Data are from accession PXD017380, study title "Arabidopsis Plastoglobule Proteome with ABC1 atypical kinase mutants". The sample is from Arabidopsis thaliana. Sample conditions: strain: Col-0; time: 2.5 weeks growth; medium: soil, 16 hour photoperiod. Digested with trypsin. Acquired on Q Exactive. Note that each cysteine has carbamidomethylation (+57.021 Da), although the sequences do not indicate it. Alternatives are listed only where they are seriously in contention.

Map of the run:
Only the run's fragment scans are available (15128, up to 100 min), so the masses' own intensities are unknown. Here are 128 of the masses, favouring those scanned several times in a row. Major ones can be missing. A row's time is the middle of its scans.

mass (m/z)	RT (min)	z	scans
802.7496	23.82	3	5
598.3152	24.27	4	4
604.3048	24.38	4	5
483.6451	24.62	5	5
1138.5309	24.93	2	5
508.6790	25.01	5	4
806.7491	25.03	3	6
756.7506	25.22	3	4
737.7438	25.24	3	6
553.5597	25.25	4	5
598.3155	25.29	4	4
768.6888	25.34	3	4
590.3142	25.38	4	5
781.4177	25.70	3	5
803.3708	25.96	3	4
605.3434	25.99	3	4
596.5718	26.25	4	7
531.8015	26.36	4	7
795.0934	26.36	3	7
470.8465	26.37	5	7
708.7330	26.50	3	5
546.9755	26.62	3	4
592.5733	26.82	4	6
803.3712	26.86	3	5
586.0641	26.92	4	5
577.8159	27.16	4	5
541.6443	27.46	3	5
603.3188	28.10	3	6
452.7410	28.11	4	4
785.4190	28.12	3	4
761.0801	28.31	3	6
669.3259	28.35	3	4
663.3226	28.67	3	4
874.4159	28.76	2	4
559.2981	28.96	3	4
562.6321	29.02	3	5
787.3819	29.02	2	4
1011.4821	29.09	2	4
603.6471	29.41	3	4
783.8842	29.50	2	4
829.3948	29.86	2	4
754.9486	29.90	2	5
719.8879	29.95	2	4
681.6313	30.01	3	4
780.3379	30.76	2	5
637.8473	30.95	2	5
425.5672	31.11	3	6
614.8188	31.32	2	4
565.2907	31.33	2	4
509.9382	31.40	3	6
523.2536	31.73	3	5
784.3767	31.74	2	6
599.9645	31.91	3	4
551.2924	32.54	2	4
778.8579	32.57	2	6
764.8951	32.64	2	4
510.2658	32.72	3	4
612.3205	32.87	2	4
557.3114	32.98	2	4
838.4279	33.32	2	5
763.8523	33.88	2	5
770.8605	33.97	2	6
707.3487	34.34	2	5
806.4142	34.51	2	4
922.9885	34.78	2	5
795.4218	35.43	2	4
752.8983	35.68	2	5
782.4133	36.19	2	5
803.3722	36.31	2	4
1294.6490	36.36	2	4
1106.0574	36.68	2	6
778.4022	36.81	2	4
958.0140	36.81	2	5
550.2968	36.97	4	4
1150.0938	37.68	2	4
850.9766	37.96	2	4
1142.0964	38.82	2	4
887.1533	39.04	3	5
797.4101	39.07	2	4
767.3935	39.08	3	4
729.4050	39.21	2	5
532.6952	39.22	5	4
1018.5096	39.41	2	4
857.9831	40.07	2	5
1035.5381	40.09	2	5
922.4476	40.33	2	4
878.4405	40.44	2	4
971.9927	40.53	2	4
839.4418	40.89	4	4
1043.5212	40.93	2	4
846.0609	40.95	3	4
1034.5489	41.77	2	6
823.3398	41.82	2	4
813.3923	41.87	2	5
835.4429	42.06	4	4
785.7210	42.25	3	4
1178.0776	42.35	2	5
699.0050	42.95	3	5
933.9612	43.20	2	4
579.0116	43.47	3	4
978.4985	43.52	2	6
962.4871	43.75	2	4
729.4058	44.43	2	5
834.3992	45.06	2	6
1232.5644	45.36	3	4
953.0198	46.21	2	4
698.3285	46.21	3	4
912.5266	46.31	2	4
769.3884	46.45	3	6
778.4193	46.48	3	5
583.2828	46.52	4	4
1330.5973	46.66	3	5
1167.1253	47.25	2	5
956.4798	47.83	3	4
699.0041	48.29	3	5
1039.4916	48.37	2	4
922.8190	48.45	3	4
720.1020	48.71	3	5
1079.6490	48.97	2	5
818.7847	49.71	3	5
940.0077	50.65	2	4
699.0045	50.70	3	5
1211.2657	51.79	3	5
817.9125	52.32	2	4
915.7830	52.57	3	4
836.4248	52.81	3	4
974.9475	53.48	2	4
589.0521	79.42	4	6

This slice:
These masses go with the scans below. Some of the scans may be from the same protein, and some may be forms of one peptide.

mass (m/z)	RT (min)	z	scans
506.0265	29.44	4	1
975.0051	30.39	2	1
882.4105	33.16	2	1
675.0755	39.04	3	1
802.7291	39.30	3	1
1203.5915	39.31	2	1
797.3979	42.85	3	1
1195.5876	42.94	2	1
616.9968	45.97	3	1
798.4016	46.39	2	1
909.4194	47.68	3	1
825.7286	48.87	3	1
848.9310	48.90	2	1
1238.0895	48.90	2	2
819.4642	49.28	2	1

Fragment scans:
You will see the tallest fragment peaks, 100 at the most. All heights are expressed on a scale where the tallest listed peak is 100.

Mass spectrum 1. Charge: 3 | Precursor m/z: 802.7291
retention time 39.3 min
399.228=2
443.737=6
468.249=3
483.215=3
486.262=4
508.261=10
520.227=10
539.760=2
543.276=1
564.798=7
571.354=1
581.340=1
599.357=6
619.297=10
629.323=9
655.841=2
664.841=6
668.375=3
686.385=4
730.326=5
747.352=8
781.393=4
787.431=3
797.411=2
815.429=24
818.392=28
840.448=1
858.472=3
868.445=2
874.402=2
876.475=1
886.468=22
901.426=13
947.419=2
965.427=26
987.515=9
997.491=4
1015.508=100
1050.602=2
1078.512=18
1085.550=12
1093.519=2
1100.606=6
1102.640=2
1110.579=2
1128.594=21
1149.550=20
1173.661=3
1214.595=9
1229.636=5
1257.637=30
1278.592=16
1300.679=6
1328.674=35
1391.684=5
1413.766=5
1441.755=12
Best match: RLESLSEAELEALM[Oxidation]AQVDEEK
Estimated confidence: 99%
Fragment matches: 443.737 b8++, 483.215 y8++, 508.261 b9++, 520.227 y4+, 539.760 y9++, 564.798 b10++, 571.354 a5+, 581.340 b5-H2O+, 599.357 b5+, 619.297 y5+, 629.323 b11++, 655.841 b12-H2O++, 664.841 b12++, 668.375 b6-H2O+, 686.385 b6+, 730.326 y6-NH3+, 747.352 y6+, 781.393 p-CH4SO+++, 787.431 a7+, 797.411 b7-H2O+, 815.429 b7+, 818.392 y7+, 858.472 a8+, 886.468 b8+, 901.426 y8-CH4SO+, 947.419 y8-H2O+, 965.427 y8+, 987.515 a9+, 997.491 b9-H2O+, 1015.508 b9+, 1078.512 y9+, 1085.550 y10-CH4SO+, 1110.579 b10-H2O+, 1128.594 b10+, 1149.550 y10+, 1214.595 y11-CH4SO+, 1229.636 a11+, 1257.637 b11+, 1278.592 y11+, 1300.679 a12+, 1328.674 b12+, 1391.684 y12+, 1413.766 a13+, 1441.755 b13+

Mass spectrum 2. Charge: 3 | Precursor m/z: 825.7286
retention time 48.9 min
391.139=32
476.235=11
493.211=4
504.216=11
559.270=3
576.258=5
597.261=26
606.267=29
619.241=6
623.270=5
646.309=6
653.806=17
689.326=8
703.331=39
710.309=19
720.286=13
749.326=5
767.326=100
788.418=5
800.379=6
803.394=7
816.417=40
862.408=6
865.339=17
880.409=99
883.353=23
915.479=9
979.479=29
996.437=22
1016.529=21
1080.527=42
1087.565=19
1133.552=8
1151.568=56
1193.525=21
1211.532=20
Best match: DQM[Oxidation]IDTYLNTLATVLGSM[Oxidation]EEAK
Estimated confidence: 99%
Fragment matches: 476.235 y4+, 504.216 b4+, 559.270 y5-CH4SO+, 619.241 b5+, 623.270 y5+, 646.309 y6-CH4SO+, 703.331 y7-CH4SO+, 710.309 y6+, 720.286 b6+, 749.326 y7-H2O+, 767.326 y7+, 816.417 y8-CH4SO+, 862.408 y8-H2O+, 865.339 b7-H2O+, 880.409 y8+, 883.353 b7+, 915.479 y9-CH4SO+, 979.479 y9+, 996.437 b8+, 1016.529 y10-CH4SO+, 1080.527 y10+, 1087.565 y11-CH4SO+, 1133.552 y11-H2O+, 1151.568 y11+, 1193.525 b10-H2O+, 1211.532 b10+

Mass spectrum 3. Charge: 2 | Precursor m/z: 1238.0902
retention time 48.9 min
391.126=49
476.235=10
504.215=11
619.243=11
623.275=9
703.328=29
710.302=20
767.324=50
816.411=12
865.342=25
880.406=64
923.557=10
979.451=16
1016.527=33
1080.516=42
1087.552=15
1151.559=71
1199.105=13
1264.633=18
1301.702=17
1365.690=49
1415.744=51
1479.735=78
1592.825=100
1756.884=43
Same neutral mass as scan 2, in a different charge state and at about the same time. Recurring here: scan 2's b5+, y4+, y5+, y6+, y7+, y8+, y10+ and y11+.
Best match: DQM[Oxidation]IDTYLNTLATVLGSM[Oxidation]EEAK
Estimated confidence: 99%
Fragment matches: 391.126 b3+, 476.235 y4+, 504.215 b4+, 619.243 b5+, 623.275 y5+, 703.328 y7-CH4SO+, 710.302 y6+, 767.324 y7+, 816.411 y8-CH4SO+, 865.342 b7-H2O+, 880.406 y8+, 1016.527 y10-CH4SO+, 1080.516 y10+, 1151.559 y11+, 1264.633 y12+, 1301.702 y13-CH4SO+, 1365.690 y13+, 1415.744 y14-CH4SO+, 1479.735 y14+, 1592.825 y15+

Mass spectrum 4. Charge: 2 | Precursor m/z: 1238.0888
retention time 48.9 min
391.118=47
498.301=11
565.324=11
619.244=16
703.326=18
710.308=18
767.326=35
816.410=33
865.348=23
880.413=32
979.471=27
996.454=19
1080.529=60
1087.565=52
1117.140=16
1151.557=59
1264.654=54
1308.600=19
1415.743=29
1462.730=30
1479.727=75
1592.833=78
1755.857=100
The same neutral mass as scan 2, at another charge and at about the same time. The peaks in common include scan 2's b5+, y6+, y7+, y8+, y9+, y10+ and y11+.
Best match: DQM[Oxidation]IDTYLNTLATVLGSM[Oxidation]EEAK
Estimated confidence: 99%
Fragment matches: 619.244 b5+, 703.326 y7-CH4SO+, 710.308 y6+, 767.326 y7+, 816.410 y8-CH4SO+, 865.348 b7-H2O+, 880.413 y8+, 979.471 y9+, 1080.529 y10+, 1087.565 y11-CH4SO+, 1151.557 y11+, 1264.654 y12+, 1415.743 y14-CH4SO+, 1462.730 y14-NH3+, 1479.727 y14+, 1592.833 y15+, 1755.857 y16+

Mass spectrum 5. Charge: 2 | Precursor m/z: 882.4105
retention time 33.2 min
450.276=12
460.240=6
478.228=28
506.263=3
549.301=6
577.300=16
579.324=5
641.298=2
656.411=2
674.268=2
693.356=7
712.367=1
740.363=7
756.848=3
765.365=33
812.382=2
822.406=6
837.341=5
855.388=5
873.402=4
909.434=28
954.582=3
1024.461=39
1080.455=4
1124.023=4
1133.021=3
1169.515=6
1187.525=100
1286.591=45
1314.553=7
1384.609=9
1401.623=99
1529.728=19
Best match: SFKDVYDSENEVGFK
Estimated confidence: 99%
Fragment matches: 450.276 y4+, 478.228 b4+, 506.263 int(KDVY), 549.301 a5+, 577.300 b5+, 579.324 y5+, 693.356 y6+, 712.367 a6+, 740.363 b6+, 756.848 y13-NH3++, 765.365 y13++, 822.406 y7+, 855.388 b7+, 873.402 p-H2O++, 909.434 y8+, 1024.461 y9+, 1169.515 y10-H2O+, 1187.525 y10+, 1286.591 y11+, 1314.553 b11+, 1384.609 y12-NH3+, 1401.623 y12+, 1529.728 y13+

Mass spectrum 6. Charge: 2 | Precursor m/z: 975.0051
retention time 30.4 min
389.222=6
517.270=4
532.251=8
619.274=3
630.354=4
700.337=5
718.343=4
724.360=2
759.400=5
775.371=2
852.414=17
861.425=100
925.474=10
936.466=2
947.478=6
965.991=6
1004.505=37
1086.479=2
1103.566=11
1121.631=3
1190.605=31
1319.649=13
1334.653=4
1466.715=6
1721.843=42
Best match: VKPGTFESVGSTELQNAGK
Estimated confidence: 99%
Fragment matches: 517.270 y5+, 619.274 int(PGTFES), 630.354 b6+, 759.400 b7+, 775.371 y15-H2O++, 852.414 y17-H2O++, 861.425 y17++, 925.474 y18++, 947.478 y9+, 965.991 p-H2O++, 1004.505 y10+, 1103.566 y11+, 1190.605 b12+, 1319.649 b13+, 1466.715 y14+, 1721.843 y17+

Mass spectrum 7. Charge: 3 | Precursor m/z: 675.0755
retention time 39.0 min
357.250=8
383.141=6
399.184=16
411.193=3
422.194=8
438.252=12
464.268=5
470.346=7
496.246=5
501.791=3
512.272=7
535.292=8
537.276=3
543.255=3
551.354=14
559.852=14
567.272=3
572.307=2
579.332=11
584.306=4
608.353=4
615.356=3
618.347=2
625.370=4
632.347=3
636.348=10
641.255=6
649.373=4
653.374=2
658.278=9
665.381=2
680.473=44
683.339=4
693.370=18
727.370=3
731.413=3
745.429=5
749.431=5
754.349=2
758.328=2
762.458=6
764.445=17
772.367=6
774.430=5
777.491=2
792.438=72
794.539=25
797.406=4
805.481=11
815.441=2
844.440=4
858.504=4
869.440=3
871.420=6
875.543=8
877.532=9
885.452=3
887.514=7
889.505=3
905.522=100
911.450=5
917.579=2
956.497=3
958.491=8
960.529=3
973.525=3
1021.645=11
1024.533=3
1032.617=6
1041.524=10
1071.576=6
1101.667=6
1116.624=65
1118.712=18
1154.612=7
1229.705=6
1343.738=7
Best match: GVTIAHGGVLPNINPILLPK
Estimated confidence: 99%
Fragment matches: 357.250 y3+, 501.791 b11++, 559.852 y10++, 579.332 b6+, 608.353 a7+, 615.356 b13++, 636.348 b7+, 649.373 int(PNINPI), 680.473 y6+, 693.370 b8+, 764.445 a9+, 774.430 b9-H2O+, 777.491 y7-NH3+, 792.438 b9+, 877.532 a10+, 887.514 b10-H2O+, 905.522 b10+, 1021.645 y9+, 1101.667 y10-NH3+, 1116.624 b12+, 1229.705 b13+, 1343.738 b14+
Looks chimeric with: KAEAGGDELLGLPLESQQPA (3+), giving 869.440 y8+, 871.420 b9+, 1041.524 b11+, 1154.612 b12+

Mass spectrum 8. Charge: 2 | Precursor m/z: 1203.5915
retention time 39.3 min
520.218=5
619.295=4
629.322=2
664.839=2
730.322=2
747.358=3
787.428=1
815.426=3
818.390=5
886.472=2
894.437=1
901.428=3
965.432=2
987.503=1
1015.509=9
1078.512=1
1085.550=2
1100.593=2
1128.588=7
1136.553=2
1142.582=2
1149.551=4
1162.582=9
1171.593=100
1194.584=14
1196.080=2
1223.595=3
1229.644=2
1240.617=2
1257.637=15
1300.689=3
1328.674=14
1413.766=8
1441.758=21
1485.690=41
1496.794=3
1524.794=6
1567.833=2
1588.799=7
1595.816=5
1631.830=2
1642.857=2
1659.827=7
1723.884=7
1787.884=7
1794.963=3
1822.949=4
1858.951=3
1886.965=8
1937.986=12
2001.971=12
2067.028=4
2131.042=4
The same neutral mass as scan 1, in a different charge state and at about the same time. The peaks in common include scan 1's b13+, y4+, y5+, y6+, y7+, y8+, y9+ and y10+.
Best match: RLESLSEAELEALM[Oxidation]AQVDEEK
Estimated confidence: 99%
Fragment matches: 520.218 y4+, 619.295 y5+, 629.322 b11++, 664.839 b12++, 730.322 y6-NH3+, 747.358 y6+, 787.428 a7+, 815.426 b7+, 818.390 y7+, 886.472 b8+, 894.437 b16++, 901.428 y8-CH4SO+, 965.432 y8+, 1015.509 b9+, 1078.512 y9+, 1085.550 y10-CH4SO+, 1100.593 a10+, 1128.588 b10+, 1149.551 y10+, 1171.593 p-CH4SO++, 1194.584 p-H2O++, 1229.644 a11+, 1240.617 b11-NH3+, 1257.637 b11+, 1328.674 b12+, 1413.766 a13+, 1441.758 b13+, 1524.794 b14-CH4SO+, 1588.799 b14+, 1631.830 a15+, 1659.827 b15+, 1723.884 b16-CH4SO+, 1787.884 b16+, 1822.949 b17-CH4SO+, 1886.965 b17+, 1937.986 b18-CH4SO+, 2001.971 b18+, 2067.028 b19-CH4SO+, 2131.042 b19+

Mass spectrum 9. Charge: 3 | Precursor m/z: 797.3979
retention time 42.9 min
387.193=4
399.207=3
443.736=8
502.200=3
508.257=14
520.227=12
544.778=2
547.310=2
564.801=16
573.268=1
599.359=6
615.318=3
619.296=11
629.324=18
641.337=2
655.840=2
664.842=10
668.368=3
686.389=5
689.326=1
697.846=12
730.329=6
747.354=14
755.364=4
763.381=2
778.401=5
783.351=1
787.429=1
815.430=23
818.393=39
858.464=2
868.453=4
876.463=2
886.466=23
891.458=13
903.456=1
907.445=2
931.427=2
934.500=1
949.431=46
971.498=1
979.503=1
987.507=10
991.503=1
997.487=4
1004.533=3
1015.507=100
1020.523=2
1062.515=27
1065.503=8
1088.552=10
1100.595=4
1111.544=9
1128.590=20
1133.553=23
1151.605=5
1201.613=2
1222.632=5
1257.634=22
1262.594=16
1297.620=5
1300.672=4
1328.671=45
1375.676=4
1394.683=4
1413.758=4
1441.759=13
Compared with scan 1, this peptide measures about 15.99 Da lighter. Shared peaks include that scan's b11++, b12+, b12++, b13+, y4+, y5+, y6+ and y7+. Moved by the same mass: that scan's y8+ to 949.431, y9+ to 1062.515, y10+ to 1133.553, y11+ to 1262.594, y12+ to 1375.676.
Best match: RLESLSEAELEALMAQVDEEK
Estimated confidence: 99%
Fragment matches: 387.193 y3-H2O+, 399.207 b7-H2O++, 443.736 b8++, 508.257 b9++, 520.227 y4+, 564.801 b10++, 599.359 b5+, 619.296 y5+, 629.324 b11++, 655.840 b12-H2O++, 664.842 b12++, 668.368 b6-H2O+, 686.389 b6+, 730.329 y6-NH3+, 747.354 y6+, 787.429 a7+, 815.430 b7+, 818.393 y7+, 868.453 b8-H2O+, 886.466 b8+, 931.427 y8-H2O+, 949.431 y8+, 987.507 a9+, 997.487 b9-H2O+, 1015.507 b9+, 1062.515 y9+, 1100.595 a10+, 1128.590 b10+, 1133.553 y10+, 1257.634 b11+, 1262.594 y11+, 1300.672 a12+, 1328.671 b12+, 1375.676 y12+, 1413.758 a13+, 1441.759 b13+

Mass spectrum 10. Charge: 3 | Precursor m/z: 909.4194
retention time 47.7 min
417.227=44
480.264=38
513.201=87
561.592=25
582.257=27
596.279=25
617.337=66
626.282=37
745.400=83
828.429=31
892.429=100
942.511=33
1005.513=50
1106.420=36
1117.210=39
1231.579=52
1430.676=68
Best match: DDPNAISQAEAAYDM[Oxidation]LLM[Oxidation]QSLNQR
Estimated confidence: 90%
Fragment matches: 417.227 y3+, 513.201 b5+, 617.337 y5+, 626.282 b6+, 745.400 y6+, 892.429 y7+, 1005.513 y8+

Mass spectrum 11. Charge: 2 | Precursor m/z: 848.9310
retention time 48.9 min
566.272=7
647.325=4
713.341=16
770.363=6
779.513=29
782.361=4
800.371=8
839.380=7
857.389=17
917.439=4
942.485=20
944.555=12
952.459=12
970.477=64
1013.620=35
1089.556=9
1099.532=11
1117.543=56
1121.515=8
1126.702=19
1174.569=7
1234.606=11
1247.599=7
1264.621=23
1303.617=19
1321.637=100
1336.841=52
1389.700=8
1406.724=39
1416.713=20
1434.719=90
Best match: TVHNNFSGLFFGLPF
Estimated confidence: 99%
Fragment matches: 566.272 b5+, 713.341 b6+, 782.361 b7-H2O+, 800.371 b7+, 839.380 b8-H2O+, 857.389 b8+, 942.485 a9+, 952.459 b9-H2O+, 970.477 b9+, 1089.556 a10+, 1099.532 b10-H2O+, 1117.543 b10+, 1247.599 b11-NH3+, 1264.621 b11+, 1303.617 b12-H2O+, 1321.637 b12+, 1406.724 a13+, 1416.713 b13-H2O+, 1434.719 b13+

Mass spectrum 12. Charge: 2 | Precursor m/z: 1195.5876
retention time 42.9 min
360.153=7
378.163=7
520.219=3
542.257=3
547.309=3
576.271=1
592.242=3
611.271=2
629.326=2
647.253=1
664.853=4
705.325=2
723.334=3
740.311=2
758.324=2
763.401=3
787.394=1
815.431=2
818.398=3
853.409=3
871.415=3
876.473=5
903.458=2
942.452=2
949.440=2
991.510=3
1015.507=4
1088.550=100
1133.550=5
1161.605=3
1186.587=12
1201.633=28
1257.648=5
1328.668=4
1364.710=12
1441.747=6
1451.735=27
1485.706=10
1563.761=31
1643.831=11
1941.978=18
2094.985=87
The same neutral mass as scan 9, in a different charge state and at about the same time. Shared peaks include that scan's b11+, b11++, b12+, b13+, y4+, y7+, y8+ and y10+.
Best match: RLESLSEAELEALMAQVDEEK
Estimated confidence: 90%
Fragment matches: 520.219 y4+, 629.326 b11++, 815.431 b7+, 818.398 y7+, 949.440 y8+, 1015.507 b9+, 1133.550 y10+, 1186.587 p-H2O++, 1257.648 b11+, 1328.668 b12+, 1441.747 b13+, 1643.831 b15+

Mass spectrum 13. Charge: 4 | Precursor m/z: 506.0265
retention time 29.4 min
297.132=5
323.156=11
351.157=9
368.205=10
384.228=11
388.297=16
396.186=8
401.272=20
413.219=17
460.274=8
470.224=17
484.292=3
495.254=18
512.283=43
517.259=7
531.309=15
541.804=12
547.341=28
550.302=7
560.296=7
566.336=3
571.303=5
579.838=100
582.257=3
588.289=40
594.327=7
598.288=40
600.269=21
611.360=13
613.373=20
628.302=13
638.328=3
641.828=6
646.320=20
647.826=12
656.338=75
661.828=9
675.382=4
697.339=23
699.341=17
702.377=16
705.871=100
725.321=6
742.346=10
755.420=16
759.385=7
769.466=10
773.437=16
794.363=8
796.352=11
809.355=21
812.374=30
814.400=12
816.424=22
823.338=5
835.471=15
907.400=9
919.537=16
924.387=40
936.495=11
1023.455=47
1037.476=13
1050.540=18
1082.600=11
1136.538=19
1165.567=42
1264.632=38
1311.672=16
Best match: VVANQVVDNYYRPDLKK
Estimated confidence: 90%
Fragment matches: 384.228 b4+, 388.297 y3+, 413.219 int(VANQ), 460.274 y7++, 484.292 a5+, 495.254 b5-NH3+, 512.283 b5+, 541.804 y8++, 594.327 b6-NH3+, 611.360 b6+, 647.826 y10-NH3++, 656.338 y10++, 705.871 y11++, 755.420 y12++, 919.537 y7+, 1082.600 y8+, 1311.672 y10+

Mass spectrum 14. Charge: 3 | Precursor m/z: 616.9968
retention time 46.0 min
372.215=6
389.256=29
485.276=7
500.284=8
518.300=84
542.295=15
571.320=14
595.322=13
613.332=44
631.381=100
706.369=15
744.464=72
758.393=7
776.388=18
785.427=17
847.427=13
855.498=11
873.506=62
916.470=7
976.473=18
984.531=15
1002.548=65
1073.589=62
Best match: TQLAQAYAEELIETLR
Estimated confidence: 99%
Fragment matches: 389.256 y3+, 500.284 y4-H2O+, 518.300 y4+, 542.295 b5+, 595.322 b6-H2O+, 613.332 b6+, 631.381 y5+, 744.464 y6+, 758.393 b7-H2O+, 776.388 b7+, 847.427 b8+, 855.498 y7-H2O+, 873.506 y7+, 976.473 b9+, 984.531 y8-H2O+, 1002.548 y8+, 1073.589 y9+

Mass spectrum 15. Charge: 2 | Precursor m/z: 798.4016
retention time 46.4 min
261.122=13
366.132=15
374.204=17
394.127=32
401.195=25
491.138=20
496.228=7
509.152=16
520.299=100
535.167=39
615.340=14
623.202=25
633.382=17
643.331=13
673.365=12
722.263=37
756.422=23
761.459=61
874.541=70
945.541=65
Best match: [Formyl]-SDYDNVIGALPYLK
Estimated confidence: 35%
Fragment matches: 261.122 int(PY), 366.132 a3+, 394.127 b3+, 491.138 b4-H2O+, 509.152 b4+, 623.202 b5+, 722.263 b6+, 761.459 y7+, 874.541 y8+

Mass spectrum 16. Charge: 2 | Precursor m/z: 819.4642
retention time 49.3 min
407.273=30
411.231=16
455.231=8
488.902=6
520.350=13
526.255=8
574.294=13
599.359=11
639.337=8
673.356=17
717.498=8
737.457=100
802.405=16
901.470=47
Best match: LDPLEAYVPPVILAQ
Estimated confidence: 60%
Fragment matches: 520.350 int(PPVIL), 639.337 b6+, 673.356 int(PLEAYV), 737.457 y7+, 802.405 b7+, 901.470 b8+

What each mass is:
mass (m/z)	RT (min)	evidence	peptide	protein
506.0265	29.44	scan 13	VVANQVVDNYYRPDLKK	RPL28C
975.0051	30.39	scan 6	VKPGTFESVGSTELQNAGK	STR9
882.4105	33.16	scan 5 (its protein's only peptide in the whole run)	SFKDVYDSENEVGFK	hypothetical protein (A0A654F9L2) (rests on one peptide)
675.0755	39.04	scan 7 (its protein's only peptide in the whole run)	GVTIAHGGVLPNINPILLPK	At5g02560 (rests on one peptide)
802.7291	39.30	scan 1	RLESLSEAELEALM[Oxidation]AQVDEEK	hypothetical protein (A0A7G2EMF1)
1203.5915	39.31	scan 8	RLESLSEAELEALM[Oxidation]AQVDEEK	hypothetical protein (A0A7G2EMF1)
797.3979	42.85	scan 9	RLESLSEAELEALMAQVDEEK	hypothetical protein (A0A7G2EMF1)
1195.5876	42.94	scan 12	RLESLSEAELEALMAQVDEEK	hypothetical protein (A0A7G2EMF1)
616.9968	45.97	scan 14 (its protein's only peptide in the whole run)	TQLAQAYAEELIETLR	TIM13 (rests on one peptide)
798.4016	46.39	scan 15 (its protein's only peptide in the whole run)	[Formyl]-SDYDNVIGALPYLK (only a guess)	RPL35, if the peptide is right (rests on one peptide)
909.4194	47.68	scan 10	DDPNAISQAEAAYDM[Oxidation]LLM[Oxidation]QSLNQR	Protein CHAPERONE-LIKE PROTEIN OF POR1, chloroplastic (A0A654EUN3)
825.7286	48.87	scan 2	DQM[Oxidation]IDTYLNTLATVLGSM[Oxidation]EEAK	MORF9
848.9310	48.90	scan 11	TVHNNFSGLFFGLPF	STR9
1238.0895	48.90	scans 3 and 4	DQM[Oxidation]IDTYLNTLATVLGSM[Oxidation]EEAK	MORF9
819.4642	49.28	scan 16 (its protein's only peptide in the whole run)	LDPLEAYVPPVILAQ (uncertain)	DUF7880 domain-containing protein (F4IUI9), if the peptide is right (rests on one peptide)

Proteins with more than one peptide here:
- Scans 6 and 11: 2 peptides of Rhodanese-like domain-containing protein 9, chloroplastic (STR9, O48529). These scans cover residues 106-120 and 176-194 of its 234 residues.